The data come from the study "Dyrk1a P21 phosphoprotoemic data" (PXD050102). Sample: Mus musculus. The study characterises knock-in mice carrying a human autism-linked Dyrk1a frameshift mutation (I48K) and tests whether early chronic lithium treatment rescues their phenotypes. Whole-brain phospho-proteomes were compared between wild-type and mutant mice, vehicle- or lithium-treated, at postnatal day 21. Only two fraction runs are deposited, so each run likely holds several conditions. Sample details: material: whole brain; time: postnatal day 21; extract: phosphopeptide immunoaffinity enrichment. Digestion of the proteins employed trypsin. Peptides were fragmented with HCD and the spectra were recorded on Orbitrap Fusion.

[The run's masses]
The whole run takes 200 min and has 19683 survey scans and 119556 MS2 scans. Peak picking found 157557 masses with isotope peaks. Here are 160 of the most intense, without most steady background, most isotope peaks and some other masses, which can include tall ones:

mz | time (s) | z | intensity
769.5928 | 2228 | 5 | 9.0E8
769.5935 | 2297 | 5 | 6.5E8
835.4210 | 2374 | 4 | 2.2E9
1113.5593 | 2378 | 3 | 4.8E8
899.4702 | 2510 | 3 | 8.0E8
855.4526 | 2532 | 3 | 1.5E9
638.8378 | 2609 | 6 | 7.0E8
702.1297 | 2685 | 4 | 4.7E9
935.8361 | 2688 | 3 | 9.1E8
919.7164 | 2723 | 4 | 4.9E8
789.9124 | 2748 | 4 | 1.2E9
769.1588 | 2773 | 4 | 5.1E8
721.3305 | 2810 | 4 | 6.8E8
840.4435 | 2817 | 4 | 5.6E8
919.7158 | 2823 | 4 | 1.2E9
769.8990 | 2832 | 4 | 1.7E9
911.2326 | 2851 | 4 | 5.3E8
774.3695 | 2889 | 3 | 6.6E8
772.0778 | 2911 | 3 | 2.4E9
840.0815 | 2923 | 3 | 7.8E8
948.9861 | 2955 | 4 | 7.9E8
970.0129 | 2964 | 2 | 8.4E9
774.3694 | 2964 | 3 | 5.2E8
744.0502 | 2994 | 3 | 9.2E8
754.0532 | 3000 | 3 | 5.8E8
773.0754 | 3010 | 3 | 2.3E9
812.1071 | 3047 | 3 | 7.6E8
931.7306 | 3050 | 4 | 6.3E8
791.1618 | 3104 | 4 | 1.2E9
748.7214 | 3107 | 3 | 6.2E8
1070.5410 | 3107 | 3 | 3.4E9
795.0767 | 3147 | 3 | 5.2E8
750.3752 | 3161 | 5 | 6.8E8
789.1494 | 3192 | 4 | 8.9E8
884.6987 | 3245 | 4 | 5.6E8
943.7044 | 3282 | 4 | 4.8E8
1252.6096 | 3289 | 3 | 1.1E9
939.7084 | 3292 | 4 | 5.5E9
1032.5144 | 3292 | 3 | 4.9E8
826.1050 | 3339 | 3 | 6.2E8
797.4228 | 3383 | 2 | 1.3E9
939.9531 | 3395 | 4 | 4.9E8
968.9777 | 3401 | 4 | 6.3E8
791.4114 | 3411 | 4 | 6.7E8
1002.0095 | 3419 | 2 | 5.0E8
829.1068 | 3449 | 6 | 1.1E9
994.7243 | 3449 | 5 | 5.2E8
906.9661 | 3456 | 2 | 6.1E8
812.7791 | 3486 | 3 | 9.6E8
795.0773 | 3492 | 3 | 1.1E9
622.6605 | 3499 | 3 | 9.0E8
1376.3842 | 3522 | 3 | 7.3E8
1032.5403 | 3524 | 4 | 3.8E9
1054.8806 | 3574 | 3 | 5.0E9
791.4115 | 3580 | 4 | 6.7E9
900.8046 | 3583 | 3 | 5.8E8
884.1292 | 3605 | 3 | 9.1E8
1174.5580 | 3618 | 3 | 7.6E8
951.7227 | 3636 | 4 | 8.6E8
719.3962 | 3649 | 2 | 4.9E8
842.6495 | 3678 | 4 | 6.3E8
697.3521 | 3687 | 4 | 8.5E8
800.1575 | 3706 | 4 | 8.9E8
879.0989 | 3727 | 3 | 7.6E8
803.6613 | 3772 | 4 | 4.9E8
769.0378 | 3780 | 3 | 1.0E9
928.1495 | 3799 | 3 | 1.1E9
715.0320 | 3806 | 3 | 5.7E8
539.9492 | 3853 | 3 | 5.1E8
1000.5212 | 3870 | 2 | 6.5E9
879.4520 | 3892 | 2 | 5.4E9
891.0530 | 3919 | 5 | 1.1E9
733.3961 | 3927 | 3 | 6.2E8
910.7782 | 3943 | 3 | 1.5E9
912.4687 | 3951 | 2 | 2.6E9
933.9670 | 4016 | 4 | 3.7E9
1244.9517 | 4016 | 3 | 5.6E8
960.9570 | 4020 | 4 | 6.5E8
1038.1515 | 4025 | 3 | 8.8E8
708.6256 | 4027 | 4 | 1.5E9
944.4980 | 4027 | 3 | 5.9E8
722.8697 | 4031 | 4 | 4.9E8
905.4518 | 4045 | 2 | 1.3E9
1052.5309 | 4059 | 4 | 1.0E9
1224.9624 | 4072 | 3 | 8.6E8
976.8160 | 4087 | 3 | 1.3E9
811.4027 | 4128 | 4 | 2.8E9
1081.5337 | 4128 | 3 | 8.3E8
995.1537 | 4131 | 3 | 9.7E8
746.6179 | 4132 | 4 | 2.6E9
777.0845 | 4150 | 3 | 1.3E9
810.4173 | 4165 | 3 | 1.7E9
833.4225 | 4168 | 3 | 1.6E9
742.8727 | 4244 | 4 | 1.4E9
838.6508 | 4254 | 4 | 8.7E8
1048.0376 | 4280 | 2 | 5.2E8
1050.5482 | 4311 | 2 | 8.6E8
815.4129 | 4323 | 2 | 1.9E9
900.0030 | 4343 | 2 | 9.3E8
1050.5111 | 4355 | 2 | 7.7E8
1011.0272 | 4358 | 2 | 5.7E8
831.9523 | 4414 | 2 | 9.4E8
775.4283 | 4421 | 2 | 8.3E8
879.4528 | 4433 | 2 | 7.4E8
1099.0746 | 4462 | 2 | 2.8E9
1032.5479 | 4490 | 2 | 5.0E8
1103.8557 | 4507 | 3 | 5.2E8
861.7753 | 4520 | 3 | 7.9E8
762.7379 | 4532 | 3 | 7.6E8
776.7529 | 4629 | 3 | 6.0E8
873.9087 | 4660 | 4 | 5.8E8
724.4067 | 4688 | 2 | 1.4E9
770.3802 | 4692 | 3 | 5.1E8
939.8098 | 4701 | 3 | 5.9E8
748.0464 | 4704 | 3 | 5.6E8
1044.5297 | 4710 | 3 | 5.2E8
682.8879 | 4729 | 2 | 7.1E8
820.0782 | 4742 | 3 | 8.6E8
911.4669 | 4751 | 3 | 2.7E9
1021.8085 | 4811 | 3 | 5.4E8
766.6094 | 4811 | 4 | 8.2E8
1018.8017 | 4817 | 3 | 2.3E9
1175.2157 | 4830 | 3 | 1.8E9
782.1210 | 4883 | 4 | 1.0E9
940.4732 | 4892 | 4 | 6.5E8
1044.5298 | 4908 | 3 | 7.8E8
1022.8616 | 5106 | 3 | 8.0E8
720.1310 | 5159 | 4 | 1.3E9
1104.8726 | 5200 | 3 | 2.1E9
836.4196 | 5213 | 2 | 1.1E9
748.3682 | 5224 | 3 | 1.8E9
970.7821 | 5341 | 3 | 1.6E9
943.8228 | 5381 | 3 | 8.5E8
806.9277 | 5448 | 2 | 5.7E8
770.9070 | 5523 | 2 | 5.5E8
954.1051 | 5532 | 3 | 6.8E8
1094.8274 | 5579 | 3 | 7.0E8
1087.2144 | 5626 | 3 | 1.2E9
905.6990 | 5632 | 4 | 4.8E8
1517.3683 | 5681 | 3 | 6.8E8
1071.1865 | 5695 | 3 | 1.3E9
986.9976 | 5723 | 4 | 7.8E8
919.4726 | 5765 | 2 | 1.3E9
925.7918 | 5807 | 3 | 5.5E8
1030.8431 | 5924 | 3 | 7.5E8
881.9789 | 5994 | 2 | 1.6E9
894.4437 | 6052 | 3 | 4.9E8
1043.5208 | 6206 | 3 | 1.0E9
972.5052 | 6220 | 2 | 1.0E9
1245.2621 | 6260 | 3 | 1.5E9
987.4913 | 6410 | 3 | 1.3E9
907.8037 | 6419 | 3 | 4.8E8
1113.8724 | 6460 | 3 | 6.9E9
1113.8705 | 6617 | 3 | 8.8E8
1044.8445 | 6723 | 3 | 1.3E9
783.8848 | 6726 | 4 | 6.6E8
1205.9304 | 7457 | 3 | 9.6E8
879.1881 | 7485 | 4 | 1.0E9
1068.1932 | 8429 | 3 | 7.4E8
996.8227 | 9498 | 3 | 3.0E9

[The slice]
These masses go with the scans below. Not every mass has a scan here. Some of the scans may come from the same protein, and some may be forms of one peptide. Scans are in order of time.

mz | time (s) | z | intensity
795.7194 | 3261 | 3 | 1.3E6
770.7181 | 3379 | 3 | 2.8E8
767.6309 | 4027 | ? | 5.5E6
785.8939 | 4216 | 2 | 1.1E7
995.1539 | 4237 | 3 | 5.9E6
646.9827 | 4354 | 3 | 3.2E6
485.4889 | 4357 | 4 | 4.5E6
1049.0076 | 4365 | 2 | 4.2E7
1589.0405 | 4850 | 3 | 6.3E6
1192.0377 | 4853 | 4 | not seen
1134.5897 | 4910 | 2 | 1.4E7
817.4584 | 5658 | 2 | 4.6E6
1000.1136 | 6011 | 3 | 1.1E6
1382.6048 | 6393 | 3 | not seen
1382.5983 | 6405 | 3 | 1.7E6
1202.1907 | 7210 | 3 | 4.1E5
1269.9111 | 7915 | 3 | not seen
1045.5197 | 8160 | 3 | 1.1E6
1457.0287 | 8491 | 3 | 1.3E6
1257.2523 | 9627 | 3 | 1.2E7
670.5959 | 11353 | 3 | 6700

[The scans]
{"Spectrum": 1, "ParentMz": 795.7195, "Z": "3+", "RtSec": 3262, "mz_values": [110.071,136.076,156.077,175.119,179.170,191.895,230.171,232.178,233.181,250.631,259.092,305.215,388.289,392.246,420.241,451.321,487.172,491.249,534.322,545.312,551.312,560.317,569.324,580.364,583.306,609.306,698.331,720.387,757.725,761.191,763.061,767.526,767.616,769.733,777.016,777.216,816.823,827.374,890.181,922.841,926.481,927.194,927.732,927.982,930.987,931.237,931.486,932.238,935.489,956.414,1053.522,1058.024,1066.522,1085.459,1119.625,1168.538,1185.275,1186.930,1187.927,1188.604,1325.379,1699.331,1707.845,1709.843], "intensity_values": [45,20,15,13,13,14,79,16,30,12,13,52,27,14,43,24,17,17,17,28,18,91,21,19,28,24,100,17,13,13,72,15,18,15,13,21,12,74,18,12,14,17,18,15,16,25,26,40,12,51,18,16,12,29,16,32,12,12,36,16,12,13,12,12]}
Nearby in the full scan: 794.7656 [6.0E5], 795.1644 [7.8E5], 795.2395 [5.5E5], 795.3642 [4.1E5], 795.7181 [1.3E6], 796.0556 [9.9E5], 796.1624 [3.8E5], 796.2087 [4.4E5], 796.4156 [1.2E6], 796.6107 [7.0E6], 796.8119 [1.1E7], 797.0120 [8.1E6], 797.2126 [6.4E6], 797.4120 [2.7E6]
Fragment assignments: 175.119 = y1 | 609.306 = y7++ | 392.246 = b1 | 534.322 = b3 | 720.387 = b5 | 1053.522 = b8 | 1168.538 = b9 | 1119.625 = y7-H3PO4 | 560.317 = y7-H3PO4++ | 763.061 = parent-H3PO4+++ | 305.215 = intact tag
Candidate: (tmtpro)-SAAGEFADDPC(cam)SS(ph)VK(tmtpro)R [50%]; or (tmtpro)-SAAGEFADDPC(cam)S(ph)SVK(tmtpro)R [40%]
The site of the modification is ambiguous.
Protein: Catenin alpha-1 (Ctnna1, P26231)

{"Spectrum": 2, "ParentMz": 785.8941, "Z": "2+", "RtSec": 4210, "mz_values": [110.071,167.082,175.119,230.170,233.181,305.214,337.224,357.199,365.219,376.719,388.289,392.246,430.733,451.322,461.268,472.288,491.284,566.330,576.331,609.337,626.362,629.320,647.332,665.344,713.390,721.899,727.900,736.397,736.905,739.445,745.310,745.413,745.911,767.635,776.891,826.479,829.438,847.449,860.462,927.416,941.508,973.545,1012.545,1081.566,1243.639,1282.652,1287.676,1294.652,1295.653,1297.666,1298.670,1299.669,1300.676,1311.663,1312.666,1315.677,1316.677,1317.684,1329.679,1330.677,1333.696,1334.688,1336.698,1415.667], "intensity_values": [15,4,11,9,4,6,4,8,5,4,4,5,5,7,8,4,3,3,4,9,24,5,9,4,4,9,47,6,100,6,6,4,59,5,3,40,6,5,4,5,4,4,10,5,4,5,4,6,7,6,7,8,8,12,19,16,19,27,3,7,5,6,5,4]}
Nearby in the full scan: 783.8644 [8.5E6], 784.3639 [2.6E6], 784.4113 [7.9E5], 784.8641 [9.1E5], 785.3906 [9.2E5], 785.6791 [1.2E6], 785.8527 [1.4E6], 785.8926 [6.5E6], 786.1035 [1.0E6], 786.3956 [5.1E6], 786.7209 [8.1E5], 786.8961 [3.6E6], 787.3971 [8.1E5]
Fragment assignments: 175.119 = y1 | 472.288 = y4 | 626.362 = y6 | 739.445 = y7 | 826.479 = y8 | 941.508 = y9 | 1012.545 = y10 | 392.246 = b1 | 745.310 = b4 | 609.337 = y6-NH3 | 1081.566 = y11-H3PO4 | 461.268 = b2-H3PO4 | 647.332 = b4-H3PO4 | 847.449 = b6-H3PO4 | 927.416 = b6-H2O | 736.905 = parent-H3PO4++ | 776.891 = parent-H2O++ | 365.219 = LPGP internal | 305.214 = intact tag
Candidate: (tmtpro)-SS(ph)ADSLPGPISR [98%]
Protein: Nuclear receptor coactivator 5 (Ncoa5, Q91W39)

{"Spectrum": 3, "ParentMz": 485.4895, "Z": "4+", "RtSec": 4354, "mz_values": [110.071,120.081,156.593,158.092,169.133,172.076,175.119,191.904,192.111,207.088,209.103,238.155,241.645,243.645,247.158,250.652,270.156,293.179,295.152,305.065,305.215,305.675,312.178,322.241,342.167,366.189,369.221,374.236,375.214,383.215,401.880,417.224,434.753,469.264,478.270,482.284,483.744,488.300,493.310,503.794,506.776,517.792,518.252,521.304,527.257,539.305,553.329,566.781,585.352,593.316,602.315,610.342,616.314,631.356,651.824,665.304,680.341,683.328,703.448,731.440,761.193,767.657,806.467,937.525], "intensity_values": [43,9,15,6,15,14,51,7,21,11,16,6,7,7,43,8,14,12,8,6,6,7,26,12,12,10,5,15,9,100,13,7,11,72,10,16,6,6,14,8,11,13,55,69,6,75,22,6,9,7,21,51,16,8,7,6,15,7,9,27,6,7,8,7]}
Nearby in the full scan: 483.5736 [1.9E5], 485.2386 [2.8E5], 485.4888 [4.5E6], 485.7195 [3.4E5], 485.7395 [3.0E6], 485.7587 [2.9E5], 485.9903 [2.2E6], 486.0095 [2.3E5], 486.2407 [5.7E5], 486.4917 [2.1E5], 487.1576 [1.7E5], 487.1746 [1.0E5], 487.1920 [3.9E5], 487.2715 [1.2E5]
Fragment assignments: 175.119 = y1 | 312.178 = y2 | 156.593 = y2++ | 383.215 = y3 | 192.111 = y3++ | 482.284 = y4 | 241.645 = y4++ | 539.305 = y5 | 270.156 = y5++ | 610.342 = y6 | 305.675 = y6++ | 806.467 = y8 | 483.744 = b5++ | 665.304 = b8++ | 158.092 = y1-NH3 | 295.152 = y2-NH3 | 366.189 = y3-NH3 | 593.316 = y6-NH3 | 506.776 = y10-H3PO4++ | 521.304 = b2-H3PO4 | 731.440 = b4-H3PO4 | 434.753 = b5-H3PO4++ | 518.252 = b6-H3PO4++ | 566.781 = b7-H3PO4++ | 616.314 = b8-H3PO4++ | 680.341 = b10-H3PO4++ | 209.103 = AH internal | 305.065 = HS(ph) internal | 110.071 = imm. H | 120.081 = imm. F | 305.215 = intact tag
Candidate: (tmtpro)-S(ph)FPLHS(ph)PVAGVAHR [99%]
Protein: Neuralized-like protein 4 (Neurl4, Q5NCX5)

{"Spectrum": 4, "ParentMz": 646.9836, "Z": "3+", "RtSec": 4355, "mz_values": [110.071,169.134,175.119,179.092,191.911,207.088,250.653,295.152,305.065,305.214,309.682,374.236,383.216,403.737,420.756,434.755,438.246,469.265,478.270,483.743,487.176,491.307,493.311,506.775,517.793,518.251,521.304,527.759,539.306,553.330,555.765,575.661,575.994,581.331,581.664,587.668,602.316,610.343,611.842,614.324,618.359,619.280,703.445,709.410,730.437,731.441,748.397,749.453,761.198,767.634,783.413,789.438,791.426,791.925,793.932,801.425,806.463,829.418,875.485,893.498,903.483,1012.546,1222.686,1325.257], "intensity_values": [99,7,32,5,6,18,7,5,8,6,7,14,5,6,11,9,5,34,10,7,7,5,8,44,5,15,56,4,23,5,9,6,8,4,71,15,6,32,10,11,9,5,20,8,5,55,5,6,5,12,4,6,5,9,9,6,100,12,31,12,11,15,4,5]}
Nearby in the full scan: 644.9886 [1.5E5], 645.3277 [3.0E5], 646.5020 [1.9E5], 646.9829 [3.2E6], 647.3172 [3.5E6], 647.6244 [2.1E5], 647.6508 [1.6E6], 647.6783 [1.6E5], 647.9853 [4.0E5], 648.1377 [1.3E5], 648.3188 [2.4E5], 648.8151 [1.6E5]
Same neutral mass as scan 3, in a different charge state and at about the same time. Shared peaks include scan 3's b5++, y1, y3, y5, y6 and y8.
Fragment assignments: 175.119 = y1 | 383.216 = y3 | 539.306 = y5 | 610.343 = y6 | 709.410 = y7 | 806.463 = y8 | 403.737 = y8++ | 555.765 = y10++ | 619.280 = b2 | 829.418 = b4 | 483.743 = b5++ | 295.152 = y2-NH3 | 789.438 = y8-NH3 | 875.485 = y9-H3PO4 | 438.246 = y9-H3PO4++ | 1012.546 = y10-H3PO4 | 506.775 = y10-H3PO4++ | 1222.686 = y12-H3PO4 | 611.842 = y12-H3PO4++ | 521.304 = b2-H3PO4 | 618.359 = b3-H3PO4 | 731.441 = b4-H3PO4 | 434.755 = b5-H3PO4++ | 518.251 = b6-H3PO4++ | 801.425 = a4 | 614.324 = parent-H3PO4+++ | 305.065 = HS(ph) internal | 110.071 = imm. H | 305.214 = intact tag
Candidate: (tmtpro)-S(ph)FPLHS(ph)PVAGVAHR [99%]
Protein: Neuralized-like protein 4 (Neurl4, Q5NCX5)

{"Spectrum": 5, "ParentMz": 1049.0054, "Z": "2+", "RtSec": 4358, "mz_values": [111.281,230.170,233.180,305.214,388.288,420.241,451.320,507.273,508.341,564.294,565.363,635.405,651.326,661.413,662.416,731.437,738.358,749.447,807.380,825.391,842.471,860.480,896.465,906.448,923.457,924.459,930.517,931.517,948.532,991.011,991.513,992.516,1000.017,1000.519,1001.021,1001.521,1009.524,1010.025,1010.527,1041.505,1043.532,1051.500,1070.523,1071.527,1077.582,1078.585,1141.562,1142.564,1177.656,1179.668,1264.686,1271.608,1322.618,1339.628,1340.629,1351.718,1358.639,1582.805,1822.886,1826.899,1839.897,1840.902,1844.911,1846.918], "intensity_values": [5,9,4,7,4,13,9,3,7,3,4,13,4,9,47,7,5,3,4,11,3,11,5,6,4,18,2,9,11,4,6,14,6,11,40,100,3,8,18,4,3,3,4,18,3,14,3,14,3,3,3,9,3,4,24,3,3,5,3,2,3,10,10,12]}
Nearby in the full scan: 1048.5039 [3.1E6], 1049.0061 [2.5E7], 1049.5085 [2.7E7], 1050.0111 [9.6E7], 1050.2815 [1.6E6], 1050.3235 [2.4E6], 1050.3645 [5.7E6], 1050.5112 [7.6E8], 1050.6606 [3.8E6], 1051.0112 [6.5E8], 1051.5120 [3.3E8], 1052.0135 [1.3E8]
Fragment assignments: 451.320 = y1 | 635.405 = y3 | 948.532 = y6 | 930.517 = y6-H2O | 931.517 = y6-NH3 | 1051.500 = b7-H3PO4 | 1000.017 = parent-H3PO4++ | 305.214 = intact tag | 1000.519 = parent-H3PO4++ M+1
Candidate: (tmtpro)-TSSSS(ph)EWPSEPSK(tmtpro) [25%]; or (tmtpro)-TSS(ph)SSEWPSEPSK(tmtpro) [20%]; or (tmtpro)-TSSS(ph)SEWPSEPSK(tmtpro) [20%]; or (tmtpro)-TS(ph)SSSEWPSEPSK(tmtpro) [15%]
The site of the modification is ambiguous.
Protein: Rho guanine nucleotide exchange factor TIAM2 (Tiam2, Q6ZPF3)

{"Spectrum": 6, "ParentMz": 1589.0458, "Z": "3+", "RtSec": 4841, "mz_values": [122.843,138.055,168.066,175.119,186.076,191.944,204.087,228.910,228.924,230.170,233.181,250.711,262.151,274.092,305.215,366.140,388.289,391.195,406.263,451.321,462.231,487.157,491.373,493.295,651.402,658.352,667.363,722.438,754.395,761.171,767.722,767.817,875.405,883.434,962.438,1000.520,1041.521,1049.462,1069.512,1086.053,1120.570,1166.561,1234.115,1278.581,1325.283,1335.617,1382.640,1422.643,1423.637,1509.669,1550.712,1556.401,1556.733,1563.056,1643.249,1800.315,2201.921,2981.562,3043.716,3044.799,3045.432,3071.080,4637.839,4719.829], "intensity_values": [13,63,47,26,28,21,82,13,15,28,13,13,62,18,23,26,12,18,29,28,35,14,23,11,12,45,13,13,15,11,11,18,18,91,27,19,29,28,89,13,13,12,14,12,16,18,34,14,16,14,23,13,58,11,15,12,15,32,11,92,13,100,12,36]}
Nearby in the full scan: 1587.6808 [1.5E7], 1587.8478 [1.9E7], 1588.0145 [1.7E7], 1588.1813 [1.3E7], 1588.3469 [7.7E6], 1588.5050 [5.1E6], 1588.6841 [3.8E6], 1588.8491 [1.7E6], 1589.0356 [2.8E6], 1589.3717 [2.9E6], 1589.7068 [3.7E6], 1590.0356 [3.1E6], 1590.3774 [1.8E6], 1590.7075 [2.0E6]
Fragment assignments: 175.119 = y1 | 262.151 = y2 | 391.195 = y3 | 462.231 = y4 | 658.352 = y6 | 875.405 = y8 | 962.438 = y9 | 1049.462 = y10 | 1278.581 = y12 | 1422.643 = y14 | 1509.669 = y15 | 406.263 = b1 | 493.295 = b2 | 667.363 = b4 | 754.395 = b5 | 883.434 = b6 | 1069.512 = b7 | 1166.561 = b8 | 1382.640 = b10 | 1643.249 = y29-H3PO4++ | 1234.115 = b18-H3PO4++ | 1041.521 = a7 | 305.215 = intact tag | 1423.637 = y14 M+1
Candidate: (tmtpro)-TSSSSEWPSEPSK(tmtpro)GNS(ph)LDSDEC(cam)SLSSGTQSSGC(cam)PVAESR [45%]; or (tmtpro)-TSSSSEWPSEPS(ph)K(tmtpro)GNSLDSDEC(cam)SLSSGTQSSGC(cam)PVAESR [40%]; or (tmtpro)-TSSSSEWPSEPSK(tmtpro)GNSLDSDEC(cam)S(ph)LSSGTQSSGC(cam)PVAESR [5%]; or (tmtpro)-TSSSSEWPSEPSK(tmtpro)GNSLDS(ph)DEC(cam)SLSSGTQSSGC(cam)PVAESR [5%]
The site of the modification is ambiguous.
Protein: Rho guanine nucleotide exchange factor TIAM2 (Tiam2, Q6ZPF3)

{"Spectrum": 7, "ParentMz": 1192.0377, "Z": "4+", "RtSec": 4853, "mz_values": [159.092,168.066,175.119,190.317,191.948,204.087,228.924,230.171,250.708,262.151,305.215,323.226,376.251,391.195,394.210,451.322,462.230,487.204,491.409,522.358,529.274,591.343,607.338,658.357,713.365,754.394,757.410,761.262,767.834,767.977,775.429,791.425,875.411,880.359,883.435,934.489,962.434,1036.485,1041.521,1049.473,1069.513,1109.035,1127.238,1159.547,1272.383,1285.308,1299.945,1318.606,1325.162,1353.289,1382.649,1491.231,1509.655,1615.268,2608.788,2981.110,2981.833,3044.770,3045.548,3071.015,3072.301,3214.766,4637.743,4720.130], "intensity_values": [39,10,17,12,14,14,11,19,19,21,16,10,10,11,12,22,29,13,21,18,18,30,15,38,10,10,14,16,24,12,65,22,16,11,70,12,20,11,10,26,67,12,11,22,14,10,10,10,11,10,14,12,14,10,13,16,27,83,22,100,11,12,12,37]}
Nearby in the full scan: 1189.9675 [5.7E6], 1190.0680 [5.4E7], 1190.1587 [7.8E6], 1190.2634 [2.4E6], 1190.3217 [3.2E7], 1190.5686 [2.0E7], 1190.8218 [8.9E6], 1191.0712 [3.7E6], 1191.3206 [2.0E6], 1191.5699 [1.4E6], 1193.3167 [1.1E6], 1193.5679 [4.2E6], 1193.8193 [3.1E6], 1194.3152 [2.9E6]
Fragment assignments: 175.119 = y1 | 262.151 = y2 | 391.195 = y3 | 462.230 = y4 | 658.357 = y6 | 875.411 = y8 | 962.434 = y9 | 1049.473 = y10 | 1509.655 = y15 | 754.394 = b5 | 883.435 = b6 | 1069.513 = b7 | 1382.649 = b10 | 1041.521 = a7 | 159.092 = imm. W | 305.215 = intact tag
Candidate: (tmtpro)-TSSSSEWPSEPSK(tmtpro)GNS(ph)LDSDEC(cam)SLSSGTQSSGC(cam)PVAESR [20%]; or (tmtpro)-TSSSSEWPSEPSK(tmtpro)GNSLDS(ph)DEC(cam)SLSSGTQSSGC(cam)PVAESR [20%]; or (tmtpro)-TSSSSEWPSEPSK(tmtpro)GNSLDSDEC(cam)S(ph)LSSGTQSSGC(cam)PVAESR [20%]; or (tmtpro)-TSSSSEWPSEPS(ph)K(tmtpro)GNSLDSDEC(cam)SLSSGTQSSGC(cam)PVAESR [20%]
The site of the modification is ambiguous.
Protein: Rho guanine nucleotide exchange factor TIAM2 (Tiam2, Q6ZPF3)

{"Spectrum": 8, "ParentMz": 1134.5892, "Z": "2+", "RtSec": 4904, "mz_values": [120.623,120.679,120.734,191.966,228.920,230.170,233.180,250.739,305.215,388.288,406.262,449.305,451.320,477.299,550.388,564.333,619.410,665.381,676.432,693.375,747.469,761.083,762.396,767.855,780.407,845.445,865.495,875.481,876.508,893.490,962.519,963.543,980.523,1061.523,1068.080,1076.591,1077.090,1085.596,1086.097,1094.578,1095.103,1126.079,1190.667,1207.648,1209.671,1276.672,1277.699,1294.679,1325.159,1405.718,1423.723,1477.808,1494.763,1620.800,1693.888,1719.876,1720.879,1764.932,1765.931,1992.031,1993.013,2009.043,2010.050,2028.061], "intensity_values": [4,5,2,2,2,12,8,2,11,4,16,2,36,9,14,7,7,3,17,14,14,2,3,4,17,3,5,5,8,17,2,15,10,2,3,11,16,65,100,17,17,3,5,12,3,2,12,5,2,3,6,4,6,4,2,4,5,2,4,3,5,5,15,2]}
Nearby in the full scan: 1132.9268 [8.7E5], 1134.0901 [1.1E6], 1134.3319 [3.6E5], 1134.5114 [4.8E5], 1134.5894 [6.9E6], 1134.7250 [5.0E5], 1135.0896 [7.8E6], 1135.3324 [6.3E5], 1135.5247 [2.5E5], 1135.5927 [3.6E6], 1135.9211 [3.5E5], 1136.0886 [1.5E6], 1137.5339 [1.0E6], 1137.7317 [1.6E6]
Fragment assignments: 451.320 = y1 | 550.388 = y2 | 845.445 = y5 | 1061.523 = y7 | 406.262 = b1 | 477.299 = b2 | 564.333 = b3 | 693.375 = b4 | 780.407 = b5 | 893.490 = b6 | 980.523 = b7 | 1207.648 = b9 | 1294.679 = b10 | 1423.723 = b11 | 1494.763 = b12 | 619.410 = y3-H3PO4 | 676.432 = y4-H3PO4 | 747.469 = y5-H3PO4 | 876.508 = y6-H3PO4 | 963.543 = y7-H3PO4 | 1190.667 = y9-H3PO4 | 1277.699 = y10-H3PO4 | 1477.808 = y12-H3PO4 | 1693.888 = y14-H3PO4 | 1764.932 = y15-H3PO4 | 762.396 = b5-H2O | 875.481 = b6-H2O | 962.519 = b7-H2O | 1276.672 = b10-H2O | 1405.718 = b11-H2O | 1620.800 = b14-H3PO4 | 1719.876 = b15-H3PO4 | 449.305 = a2 | 665.381 = a4 | 865.495 = a6 | 1085.596 = parent-H3PO4++ | 1126.079 = parent-NH3++ | 305.215 = intact tag | 1086.097 = parent-H3PO4++ M+1 | 1720.879 = b15-H3PO4 M+1 | 1765.931 = y15-H3PO4 M+1
Candidate: (tmtpro)-TASESISNLSEAGS(ph)VK(tmtpro) [99%]
Protein: CAP-Gly domain-containing linker protein 1 (Clip1, Q922J3)

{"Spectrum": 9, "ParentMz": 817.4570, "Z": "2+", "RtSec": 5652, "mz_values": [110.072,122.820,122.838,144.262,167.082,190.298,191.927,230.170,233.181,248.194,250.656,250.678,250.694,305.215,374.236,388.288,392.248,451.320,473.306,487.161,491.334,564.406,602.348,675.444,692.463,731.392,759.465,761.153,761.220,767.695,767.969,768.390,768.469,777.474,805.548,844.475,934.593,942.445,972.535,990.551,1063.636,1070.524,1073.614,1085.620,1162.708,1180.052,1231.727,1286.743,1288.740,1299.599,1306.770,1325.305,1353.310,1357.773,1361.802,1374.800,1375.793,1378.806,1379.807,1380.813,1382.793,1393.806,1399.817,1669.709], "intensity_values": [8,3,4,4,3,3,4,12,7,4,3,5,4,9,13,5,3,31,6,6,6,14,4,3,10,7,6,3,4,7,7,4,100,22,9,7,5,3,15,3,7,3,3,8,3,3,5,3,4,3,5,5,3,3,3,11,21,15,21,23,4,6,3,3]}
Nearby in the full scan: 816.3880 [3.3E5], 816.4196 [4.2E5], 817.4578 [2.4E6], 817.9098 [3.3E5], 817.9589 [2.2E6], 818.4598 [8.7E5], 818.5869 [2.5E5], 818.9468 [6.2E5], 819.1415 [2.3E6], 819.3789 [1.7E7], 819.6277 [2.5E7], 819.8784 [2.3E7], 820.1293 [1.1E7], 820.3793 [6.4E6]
Fragment assignments: 451.320 = y1 | 564.406 = y2 | 692.463 = y3 | 805.548 = y4 | 934.593 = y5 | 1063.636 = y6 | 1162.708 = y7 | 942.445 = b5 | 675.444 = y3-NH3 | 473.306 = b2-H3PO4 | 602.348 = b3-H3PO4 | 731.392 = b4-H3PO4 | 844.475 = b5-H3PO4 | 972.535 = b6-H3PO4 | 1085.620 = b7-H3PO4 | 768.469 = parent-H3PO4++ | 305.215 = intact tag
Candidate: (tmtpro)-S(ph)VEELQLK(tmtpro) [99%]
Protein: CAP-Gly domain-containing linker protein 1 (Clip1, Q922J3)

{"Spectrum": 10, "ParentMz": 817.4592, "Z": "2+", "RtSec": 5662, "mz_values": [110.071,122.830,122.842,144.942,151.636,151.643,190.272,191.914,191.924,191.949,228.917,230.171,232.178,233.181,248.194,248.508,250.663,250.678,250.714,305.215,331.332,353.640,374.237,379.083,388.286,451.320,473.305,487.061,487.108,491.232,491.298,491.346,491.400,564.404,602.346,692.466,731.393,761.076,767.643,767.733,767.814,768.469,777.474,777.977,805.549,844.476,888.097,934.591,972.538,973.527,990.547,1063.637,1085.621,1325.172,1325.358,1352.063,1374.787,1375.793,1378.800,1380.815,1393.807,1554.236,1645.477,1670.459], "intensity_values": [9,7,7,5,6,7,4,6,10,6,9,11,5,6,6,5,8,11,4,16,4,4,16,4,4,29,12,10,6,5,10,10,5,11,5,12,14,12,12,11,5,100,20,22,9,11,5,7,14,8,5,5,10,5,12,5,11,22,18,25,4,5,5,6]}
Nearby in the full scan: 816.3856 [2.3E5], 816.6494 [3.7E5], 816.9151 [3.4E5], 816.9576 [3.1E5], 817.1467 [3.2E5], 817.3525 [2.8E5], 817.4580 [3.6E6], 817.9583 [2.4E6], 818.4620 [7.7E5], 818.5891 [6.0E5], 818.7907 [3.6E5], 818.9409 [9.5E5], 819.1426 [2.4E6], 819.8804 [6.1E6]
Same precursor as scan 9 and at about the same time. The peaks in common include scan 9's y1, y2, y3, y4, y5 and y6.
Fragment assignments: 451.320 = y1 | 564.404 = y2 | 692.466 = y3 | 805.549 = y4 | 934.591 = y5 | 1063.637 = y6 | 473.305 = b2-H3PO4 | 602.346 = b3-H3PO4 | 731.393 = b4-H3PO4 | 844.476 = b5-H3PO4 | 972.538 = b6-H3PO4 | 1085.621 = b7-H3PO4 | 768.469 = parent-H3PO4++ | 305.215 = intact tag
Candidate: (tmtpro)-S(ph)VEELQLK(tmtpro) [99%]
Protein: CAP-Gly domain-containing linker protein 1 (Clip1, Q922J3)

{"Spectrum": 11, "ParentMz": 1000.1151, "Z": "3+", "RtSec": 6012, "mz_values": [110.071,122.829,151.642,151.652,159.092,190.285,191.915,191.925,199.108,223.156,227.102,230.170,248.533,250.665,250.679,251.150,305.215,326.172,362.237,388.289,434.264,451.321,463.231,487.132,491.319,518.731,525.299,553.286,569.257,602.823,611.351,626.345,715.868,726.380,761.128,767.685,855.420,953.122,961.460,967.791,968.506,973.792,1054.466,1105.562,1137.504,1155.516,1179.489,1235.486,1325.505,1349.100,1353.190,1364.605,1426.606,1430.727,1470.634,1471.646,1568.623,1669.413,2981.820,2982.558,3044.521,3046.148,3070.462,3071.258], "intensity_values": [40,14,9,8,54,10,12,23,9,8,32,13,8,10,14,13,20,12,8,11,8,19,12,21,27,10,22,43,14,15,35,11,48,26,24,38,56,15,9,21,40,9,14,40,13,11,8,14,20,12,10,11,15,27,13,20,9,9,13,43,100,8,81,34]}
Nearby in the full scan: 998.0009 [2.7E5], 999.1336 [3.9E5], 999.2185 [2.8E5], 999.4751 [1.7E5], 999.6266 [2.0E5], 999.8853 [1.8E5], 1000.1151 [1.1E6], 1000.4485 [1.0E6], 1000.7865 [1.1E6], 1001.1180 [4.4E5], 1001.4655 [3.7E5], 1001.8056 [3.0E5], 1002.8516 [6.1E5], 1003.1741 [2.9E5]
Fragment assignments: 451.321 = y1 | 611.351 = y2 | 726.380 = y3 | 855.420 = y4 | 968.506 = y5 | 1105.562 = y6 | 553.286 = y6++ | 602.823 = y7++ | 1430.727 = y9 | 715.868 = y9++ | 362.237 = b1 | 525.299 = b2 | 626.345 = b3 | 1568.623 = b10 | 1054.466 = b7-H3PO4 | 1155.516 = b8-H3PO4 | 1235.486 = b8-H2O | 1470.634 = b10-H3PO4 | 326.172 = PEV internal | 463.231 = PEVH internal | 110.071 = imm. H | 159.092 = imm. W | 305.215 = intact tag | 1471.646 = b10-H3PO4 M+1
Candidate: (tmtpro)-GYTS(ph)EDDTWEPEVHLEDC(cam)K(tmtpro) [98%]
Protein: M-phase phosphoprotein 8 (Mphosph8, Q3TYA6)

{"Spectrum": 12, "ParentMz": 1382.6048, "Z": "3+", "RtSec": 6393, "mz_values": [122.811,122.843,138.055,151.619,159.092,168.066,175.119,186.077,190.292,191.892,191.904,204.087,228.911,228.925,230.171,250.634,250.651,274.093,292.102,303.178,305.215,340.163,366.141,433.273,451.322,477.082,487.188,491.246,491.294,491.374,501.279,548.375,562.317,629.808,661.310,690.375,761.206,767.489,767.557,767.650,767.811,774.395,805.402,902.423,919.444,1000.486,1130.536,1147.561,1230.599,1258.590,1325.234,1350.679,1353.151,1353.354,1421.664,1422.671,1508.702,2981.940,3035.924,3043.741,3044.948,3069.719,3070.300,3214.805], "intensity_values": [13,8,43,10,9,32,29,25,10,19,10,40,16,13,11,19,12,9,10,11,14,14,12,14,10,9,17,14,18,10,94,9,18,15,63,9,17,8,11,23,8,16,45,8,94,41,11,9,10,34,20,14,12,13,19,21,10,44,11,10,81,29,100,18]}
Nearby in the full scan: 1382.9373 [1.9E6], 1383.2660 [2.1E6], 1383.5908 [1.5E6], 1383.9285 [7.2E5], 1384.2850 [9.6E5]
Fragment assignments: 175.119 = y1 | 303.178 = y2 | 501.279 = y4 | 661.310 = y5 | 774.395 = y6 | 1000.486 = y8 | 433.273 = b2 | 562.317 = b3 | 690.375 = b4 | 805.402 = b5 | 919.444 = b6 | 1130.536 = b8 | 1258.590 = b9 | 1421.664 = b10 | 1508.702 = b11 | 902.423 = b6-NH3 | 1230.599 = a9 | 340.163 = PNQ internal | 159.092 = imm. W | 305.215 = intact tag | 1422.671 = b10 M+1
Candidate: (tmtpro)-GAEQDNPNQYSWGENYAASSGLM(ox)STS(ph)PELC(cam)PTQR [55%]; or (tmtpro)-GAEQDNPNQYSWGENYAASSGLM(ox)S(ph)TSPELC(cam)PTQR [10%]; or (tmtpro)-GAEQDNPNQYSWGENYAASSGLM(ox)ST(ph)SPELC(cam)PTQR [5%]; or (tmtpro)-GAEQDNPNQYSWGENYAAS(ph)SGLM(ox)STSPELC(cam)PTQR [5%]
The site of the modification is ambiguous.
Protein: 4'-phosphopantetheine phosphatase (Pank4, Q80YV4), if the peptide is right

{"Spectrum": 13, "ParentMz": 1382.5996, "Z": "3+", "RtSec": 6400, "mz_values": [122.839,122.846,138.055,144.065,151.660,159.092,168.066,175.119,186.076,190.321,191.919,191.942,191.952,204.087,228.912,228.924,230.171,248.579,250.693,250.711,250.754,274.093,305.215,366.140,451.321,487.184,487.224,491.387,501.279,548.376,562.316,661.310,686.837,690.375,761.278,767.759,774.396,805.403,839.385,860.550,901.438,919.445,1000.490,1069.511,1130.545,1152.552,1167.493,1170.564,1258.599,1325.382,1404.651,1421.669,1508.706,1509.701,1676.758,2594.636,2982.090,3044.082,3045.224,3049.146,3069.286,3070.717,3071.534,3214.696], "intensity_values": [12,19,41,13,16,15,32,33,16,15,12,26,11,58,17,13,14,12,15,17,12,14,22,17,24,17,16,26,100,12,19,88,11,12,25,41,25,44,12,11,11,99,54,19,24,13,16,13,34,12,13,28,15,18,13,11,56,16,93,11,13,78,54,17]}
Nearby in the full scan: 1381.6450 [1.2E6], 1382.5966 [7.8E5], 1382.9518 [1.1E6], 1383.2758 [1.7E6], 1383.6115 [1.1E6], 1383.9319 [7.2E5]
Fragment assignments: 175.119 = y1 | 501.279 = y4 | 661.310 = y5 | 774.396 = y6 | 1000.490 = y8 | 1167.493 = y9 | 562.316 = b3 | 690.375 = b4 | 805.403 = b5 | 919.445 = b6 | 1130.545 = b8 | 1258.599 = b9 | 1421.669 = b10 | 1508.706 = b11 | 1069.511 = y9-H3PO4 | 1170.564 = y10-H3PO4 | 901.438 = b6-H2O | 1676.758 = b12-H2O | 159.092 = imm. W | 305.215 = intact tag | 1509.701 = b11 M+1
Candidate: (tmtpro)-GAEQDNPNQYSWGENYAASSGLM(ox)STS(ph)PELC(cam)PTQR [90%]
Protein: 4'-phosphopantetheine phosphatase (Pank4, Q80YV4)

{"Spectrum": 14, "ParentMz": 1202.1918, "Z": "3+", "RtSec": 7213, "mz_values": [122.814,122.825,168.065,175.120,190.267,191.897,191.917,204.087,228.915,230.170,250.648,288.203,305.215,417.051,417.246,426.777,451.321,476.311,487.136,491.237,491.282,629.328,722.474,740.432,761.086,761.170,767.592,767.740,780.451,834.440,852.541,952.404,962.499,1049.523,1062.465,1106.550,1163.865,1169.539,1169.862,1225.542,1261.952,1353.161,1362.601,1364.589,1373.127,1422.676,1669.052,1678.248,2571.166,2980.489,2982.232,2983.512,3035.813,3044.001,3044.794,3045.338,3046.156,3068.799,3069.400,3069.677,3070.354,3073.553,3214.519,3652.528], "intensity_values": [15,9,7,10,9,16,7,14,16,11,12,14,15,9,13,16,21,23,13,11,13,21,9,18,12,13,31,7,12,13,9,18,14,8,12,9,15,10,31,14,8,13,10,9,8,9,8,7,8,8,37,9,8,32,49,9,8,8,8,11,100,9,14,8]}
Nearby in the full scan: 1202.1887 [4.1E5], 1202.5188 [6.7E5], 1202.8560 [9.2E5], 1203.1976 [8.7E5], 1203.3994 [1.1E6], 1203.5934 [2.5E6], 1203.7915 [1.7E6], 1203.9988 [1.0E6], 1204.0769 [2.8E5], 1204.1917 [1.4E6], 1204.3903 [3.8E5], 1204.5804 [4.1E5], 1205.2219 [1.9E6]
Fragment assignments: 175.120 = y1 | 288.203 = y2 | 417.246 = y3 | 629.328 = y5 | 1062.465 = y8 | 1225.542 = y9 | 1362.601 = y10 | 952.404 = y15++ | 834.440 = b5 | 962.499 = b6 | 1049.523 = b7 | 1106.550 = b8 | 1169.539 = parent-H3PO4+++ | 305.215 = intact tag
Candidate: (tmtpro)-GWSAQQSGWELS(ph)PAEDEHYC(cam)C(cam)LPDELR [90%]
Protein: Family with sequence similarity 131, member C (Fam131c, A2ADB2)

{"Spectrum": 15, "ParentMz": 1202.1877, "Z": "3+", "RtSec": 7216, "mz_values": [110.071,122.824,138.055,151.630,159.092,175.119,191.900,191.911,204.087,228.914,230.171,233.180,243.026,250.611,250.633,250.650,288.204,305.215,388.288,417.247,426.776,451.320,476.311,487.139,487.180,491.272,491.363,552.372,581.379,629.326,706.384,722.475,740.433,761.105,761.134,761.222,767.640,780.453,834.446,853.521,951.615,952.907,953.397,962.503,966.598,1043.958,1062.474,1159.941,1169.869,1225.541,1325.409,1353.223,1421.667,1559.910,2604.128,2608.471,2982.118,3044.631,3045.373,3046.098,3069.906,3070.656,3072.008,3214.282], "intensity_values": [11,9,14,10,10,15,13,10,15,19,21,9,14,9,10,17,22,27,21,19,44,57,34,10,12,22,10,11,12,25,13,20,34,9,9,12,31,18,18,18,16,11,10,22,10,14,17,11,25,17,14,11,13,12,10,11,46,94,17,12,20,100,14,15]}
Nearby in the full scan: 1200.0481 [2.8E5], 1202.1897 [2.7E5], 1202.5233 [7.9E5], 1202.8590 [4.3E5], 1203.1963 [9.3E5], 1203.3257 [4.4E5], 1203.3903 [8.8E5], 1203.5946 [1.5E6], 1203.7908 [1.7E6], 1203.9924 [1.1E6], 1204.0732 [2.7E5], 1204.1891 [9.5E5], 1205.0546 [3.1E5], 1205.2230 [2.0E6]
The same precursor as scan 14 and at about the same time. Recurring here: that scan's b5, b6, y1, y2, y3, y5, y8 and y9.
Fragment assignments: 175.119 = y1 | 288.204 = y2 | 417.247 = y3 | 629.326 = y5 | 1062.474 = y8 | 1225.541 = y9 | 706.384 = b4 | 834.446 = b5 | 962.503 = b6 | 110.071 = imm. H | 159.092 = imm. W | 305.215 = intact tag
Candidate: (tmtpro)-GWSAQQSGWELS(ph)PAEDEHYC(cam)C(cam)LPDELR [70%]; or (tmtpro)-GWSAQQS(ph)GWELSPAEDEHYC(cam)C(cam)LPDELR [20%]
The site of the modification is ambiguous.
Protein: Family with sequence similarity 131, member C (Fam131c, A2ADB2)

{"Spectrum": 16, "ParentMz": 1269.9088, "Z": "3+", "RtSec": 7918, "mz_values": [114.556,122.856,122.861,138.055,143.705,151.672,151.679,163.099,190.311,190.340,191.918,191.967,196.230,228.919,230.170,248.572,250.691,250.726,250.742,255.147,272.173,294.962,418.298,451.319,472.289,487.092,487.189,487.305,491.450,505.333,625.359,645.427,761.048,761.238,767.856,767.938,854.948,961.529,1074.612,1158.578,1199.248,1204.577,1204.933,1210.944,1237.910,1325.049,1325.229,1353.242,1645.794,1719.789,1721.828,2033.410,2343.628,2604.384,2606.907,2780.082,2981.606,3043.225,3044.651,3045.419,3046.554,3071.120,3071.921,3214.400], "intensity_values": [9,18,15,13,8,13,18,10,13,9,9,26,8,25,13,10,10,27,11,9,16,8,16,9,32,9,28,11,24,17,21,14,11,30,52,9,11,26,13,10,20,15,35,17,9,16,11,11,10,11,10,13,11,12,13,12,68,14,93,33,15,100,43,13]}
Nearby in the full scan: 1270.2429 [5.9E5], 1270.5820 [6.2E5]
Fragment assignments: 272.173 = y2 | 472.289 = y4 | 625.359 = y8++ | 418.298 = b1 | 505.333 = b2 | 961.529 = b6 | 1074.612 = b7 | 255.147 = y2-NH3 | 1721.828 = b13-NH3 | 1719.789 = b25-H3PO4++
Candidate: (tmtpro)-LSLNNDIFEADSDS(ph)DQQS(ph)DTK(tmtpro)EDISPR [35%]; or (tmtpro)-LSLNNDIFEADS(ph)DSDQQS(ph)DTK(tmtpro)EDISPR [25%]; or (tmtpro)-LSLNNDIFEADS(ph)DS(ph)DQQSDTK(tmtpro)EDISPR [20%]
The site of the modification is ambiguous.
Protein: M-phase phosphoprotein 8 (Mphosph8, Q3TYA6)

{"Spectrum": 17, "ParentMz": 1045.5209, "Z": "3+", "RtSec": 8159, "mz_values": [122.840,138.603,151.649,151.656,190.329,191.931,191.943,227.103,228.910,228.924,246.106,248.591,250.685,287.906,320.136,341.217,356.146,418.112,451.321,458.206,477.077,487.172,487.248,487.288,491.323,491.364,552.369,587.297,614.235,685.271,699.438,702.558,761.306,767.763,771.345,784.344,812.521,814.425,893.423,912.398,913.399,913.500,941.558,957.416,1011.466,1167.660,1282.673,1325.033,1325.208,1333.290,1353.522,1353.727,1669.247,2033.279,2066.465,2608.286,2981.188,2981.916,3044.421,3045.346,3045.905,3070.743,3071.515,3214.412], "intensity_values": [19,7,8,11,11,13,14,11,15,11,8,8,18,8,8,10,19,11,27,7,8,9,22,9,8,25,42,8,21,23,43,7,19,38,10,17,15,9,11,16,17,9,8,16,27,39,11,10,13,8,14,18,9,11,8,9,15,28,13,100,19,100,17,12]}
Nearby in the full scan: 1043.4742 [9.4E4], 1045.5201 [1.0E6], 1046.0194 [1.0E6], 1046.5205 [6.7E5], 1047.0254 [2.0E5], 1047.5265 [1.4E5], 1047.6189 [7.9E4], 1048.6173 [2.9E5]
Fragment assignments: 451.321 = y1 | 552.369 = y2 | 699.438 = y3 | 812.521 = y4 | 941.558 = y5 | 1167.660 = y7 | 1353.727 = y9 | 418.112 = b3 | 614.235 = b5 | 685.271 = b6 | 784.344 = b7 | 912.398 = b8 | 1011.466 = b9 | 341.217 = y3-H2O++ | 320.136 = b3-H3PO4 | 587.297 = b6-H3PO4 | 814.425 = b8-H3PO4 | 356.146 = PEE internal | 913.399 = b8 M+1
Candidate: (ac)-AHS(ph)PVAVQVPGM(ox)QNNIADPEELFTK(tmtpro) [99%]
Protein: Serine/threonine-protein kinase 26 (Stk26, Q99JT2)

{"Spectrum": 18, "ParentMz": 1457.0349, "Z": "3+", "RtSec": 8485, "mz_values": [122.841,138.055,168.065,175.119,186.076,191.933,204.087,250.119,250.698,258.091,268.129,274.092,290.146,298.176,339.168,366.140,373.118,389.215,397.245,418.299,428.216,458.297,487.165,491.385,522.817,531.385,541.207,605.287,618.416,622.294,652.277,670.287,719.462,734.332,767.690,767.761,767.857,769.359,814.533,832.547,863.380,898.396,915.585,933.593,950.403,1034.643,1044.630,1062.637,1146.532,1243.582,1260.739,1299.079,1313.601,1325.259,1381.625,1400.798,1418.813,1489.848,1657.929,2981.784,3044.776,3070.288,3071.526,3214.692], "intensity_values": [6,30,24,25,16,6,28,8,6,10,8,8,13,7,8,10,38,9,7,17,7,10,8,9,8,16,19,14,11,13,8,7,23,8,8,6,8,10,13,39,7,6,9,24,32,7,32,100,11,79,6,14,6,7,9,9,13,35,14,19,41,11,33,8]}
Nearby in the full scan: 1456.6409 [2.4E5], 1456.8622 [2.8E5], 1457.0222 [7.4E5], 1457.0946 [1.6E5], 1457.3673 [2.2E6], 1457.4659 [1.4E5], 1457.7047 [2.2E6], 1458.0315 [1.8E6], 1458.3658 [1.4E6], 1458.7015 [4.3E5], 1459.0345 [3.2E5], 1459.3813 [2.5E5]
Fragment assignments: 175.119 = y1 | 290.146 = y2 | 389.215 = y3 | 605.287 = y5 | 734.332 = y6 | 863.380 = y7 | 950.403 = y8 | 1146.532 = y10 | 1243.582 = y11 | 622.294 = y11++ | 418.299 = b1 | 531.385 = b2 | 618.416 = b3 | 719.462 = b4 | 832.547 = b5 | 933.593 = b6 | 1062.637 = b7 | 1260.739 = b9 | 1418.813 = b11 | 1489.848 = b12 | 1657.929 = b14 | 814.533 = b5-H2O | 915.585 = b6-H2O | 1044.630 = b7-H2O | 1400.798 = b11-H2O | 1034.643 = a7 | 258.091 = PC(cam) internal | 298.176 = PSL internal | 373.118 = PC(cam)D internal | 397.245 = PSLV internal | 428.216 = PTSAA internal | 541.207 = PAPC(cam)D internal | 670.287 = PC(cam)DPSL internal
Candidate: (tmtpro)-LLSTITEPTSAAPAPC(cam)DPSLVEETSSS(ph)PPVSEESEVDR [40%]; or (tmtpro)-LLSTITEPTSAAPAPC(cam)DPSLVEETS(ph)SSPPVSEESEVDR [15%]; or (tmtpro)-LLSTITEPTSAAPAPC(cam)DPS(ph)LVEETSSSPPVSEESEVDR [15%]; or (tmtpro)-LLSTITEPTSAAPAPC(cam)DPSLVEET(ph)SSSPPVSEESEVDR [10%]
The site of the modification is ambiguous.
Protein: Phosphatidylinositol 3,4,5-trisphosphate-dependent Rac exchanger 1 protein (Prex1, Q69ZK0), if the peptide is right

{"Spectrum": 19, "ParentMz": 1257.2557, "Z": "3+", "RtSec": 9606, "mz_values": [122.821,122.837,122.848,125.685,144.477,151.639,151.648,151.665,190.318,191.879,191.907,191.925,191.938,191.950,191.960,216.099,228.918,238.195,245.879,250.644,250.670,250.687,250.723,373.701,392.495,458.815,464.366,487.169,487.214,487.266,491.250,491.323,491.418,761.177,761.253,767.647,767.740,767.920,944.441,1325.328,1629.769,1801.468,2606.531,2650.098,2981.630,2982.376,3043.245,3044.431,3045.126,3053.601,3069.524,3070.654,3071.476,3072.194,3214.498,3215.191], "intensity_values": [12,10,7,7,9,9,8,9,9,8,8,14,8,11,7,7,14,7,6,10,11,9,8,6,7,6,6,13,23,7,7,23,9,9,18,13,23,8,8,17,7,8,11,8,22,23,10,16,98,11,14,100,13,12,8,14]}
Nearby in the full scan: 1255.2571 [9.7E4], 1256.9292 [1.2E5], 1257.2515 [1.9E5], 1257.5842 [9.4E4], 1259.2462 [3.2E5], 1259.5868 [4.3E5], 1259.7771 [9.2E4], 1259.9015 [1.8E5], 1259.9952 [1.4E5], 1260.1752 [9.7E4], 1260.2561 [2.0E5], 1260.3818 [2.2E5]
Fragment assignments: none made
Candidate: unknown

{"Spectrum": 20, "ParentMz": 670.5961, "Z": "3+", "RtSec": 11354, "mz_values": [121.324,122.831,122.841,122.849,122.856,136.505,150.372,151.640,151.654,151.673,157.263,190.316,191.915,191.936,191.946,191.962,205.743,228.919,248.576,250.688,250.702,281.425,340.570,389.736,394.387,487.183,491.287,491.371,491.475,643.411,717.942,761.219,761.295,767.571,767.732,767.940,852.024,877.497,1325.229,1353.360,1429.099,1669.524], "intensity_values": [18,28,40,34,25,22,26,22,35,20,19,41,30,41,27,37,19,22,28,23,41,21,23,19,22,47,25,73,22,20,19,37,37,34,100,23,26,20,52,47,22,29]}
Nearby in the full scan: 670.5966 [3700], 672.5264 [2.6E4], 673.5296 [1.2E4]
Fragment assignments: none made
Candidate: unknown

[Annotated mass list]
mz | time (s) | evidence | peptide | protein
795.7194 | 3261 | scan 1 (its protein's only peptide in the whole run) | (tmtpro)-SAAGEFADDPC(cam)SS(ph)VK(tmtpro)R (site uncertain) | Ctnna1 (rests on one peptide)
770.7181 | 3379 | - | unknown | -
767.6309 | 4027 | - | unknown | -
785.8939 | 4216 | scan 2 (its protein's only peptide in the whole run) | (tmtpro)-SS(ph)ADSLPGPISR | Ncoa5 (rests on one peptide)
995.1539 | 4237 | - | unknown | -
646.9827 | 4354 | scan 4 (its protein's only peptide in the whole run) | (tmtpro)-S(ph)FPLHS(ph)PVAGVAHR | Neurl4 (rests on one peptide)
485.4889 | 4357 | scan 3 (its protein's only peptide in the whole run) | (tmtpro)-S(ph)FPLHS(ph)PVAGVAHR | Neurl4 (rests on one peptide)
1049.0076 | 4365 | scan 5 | (tmtpro)-TSSSS(ph)EWPSEPSK(tmtpro) (site uncertain) | Tiam2
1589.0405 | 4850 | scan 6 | (tmtpro)-TSSSSEWPSEPSK(tmtpro)GNS(ph)LDSDEC(cam)SLSSGTQSSGC(cam)PVAESR (site uncertain) | Tiam2
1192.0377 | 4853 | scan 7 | (tmtpro)-TSSSSEWPSEPSK(tmtpro)GNS(ph)LDSDEC(cam)SLSSGTQSSGC(cam)PVAESR (site uncertain) | Tiam2
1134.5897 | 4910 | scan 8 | (tmtpro)-TASESISNLSEAGS(ph)VK(tmtpro) | Clip1
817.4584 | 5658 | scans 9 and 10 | (tmtpro)-S(ph)VEELQLK(tmtpro) | Clip1
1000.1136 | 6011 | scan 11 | (tmtpro)-GYTS(ph)EDDTWEPEVHLEDC(cam)K(tmtpro) | Mphosph8
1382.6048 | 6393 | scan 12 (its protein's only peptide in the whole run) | (tmtpro)-GAEQDNPNQYSWGENYAASSGLM(ox)STS(ph)PELC(cam)PTQR (uncertain) | Pank4, if the peptide is right (rests on one peptide)
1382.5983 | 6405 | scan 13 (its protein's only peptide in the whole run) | (tmtpro)-GAEQDNPNQYSWGENYAASSGLM(ox)STS(ph)PELC(cam)PTQR | Pank4 (rests on one peptide)
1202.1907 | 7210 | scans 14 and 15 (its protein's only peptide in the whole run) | (tmtpro)-GWSAQQSGWELS(ph)PAEDEHYC(cam)C(cam)LPDELR | Fam131c (rests on one peptide)
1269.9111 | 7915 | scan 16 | (tmtpro)-LSLNNDIFEADSDS(ph)DQQS(ph)DTK(tmtpro)EDISPR (site uncertain) | Mphosph8
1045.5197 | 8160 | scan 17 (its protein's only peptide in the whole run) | (ac)-AHS(ph)PVAVQVPGM(ox)QNNIADPEELFTK(tmtpro) | Stk26 (rests on one peptide)
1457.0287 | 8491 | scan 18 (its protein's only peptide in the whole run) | (tmtpro)-LLSTITEPTSAAPAPC(cam)DPSLVEETSSS(ph)PPVSEESEVDR (only a guess) | Prex1, if the peptide is right (rests on one peptide)
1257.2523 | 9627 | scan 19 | unknown | -
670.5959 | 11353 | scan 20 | unknown | -

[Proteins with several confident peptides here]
- Scans 5, 6 and 7: 2 peptides of Rho guanine nucleotide exchange factor TIAM2 (Tiam2, Q6ZPF3). These scans cover residues 1521-1559 of its 1715 residues.
- Scans 8, 9 and 10: 2 peptides of CAP-Gly domain-containing linker protein 1 (Clip1, Q922J3). These scans cover residues 190-205 and 910-917 of its 1391 residues.
- Scans 11 and 16: 2 peptides of M-phase phosphoprotein 8 (Mphosph8, Q3TYA6). These scans cover residues 82-100 and 125-151 of its 858 residues.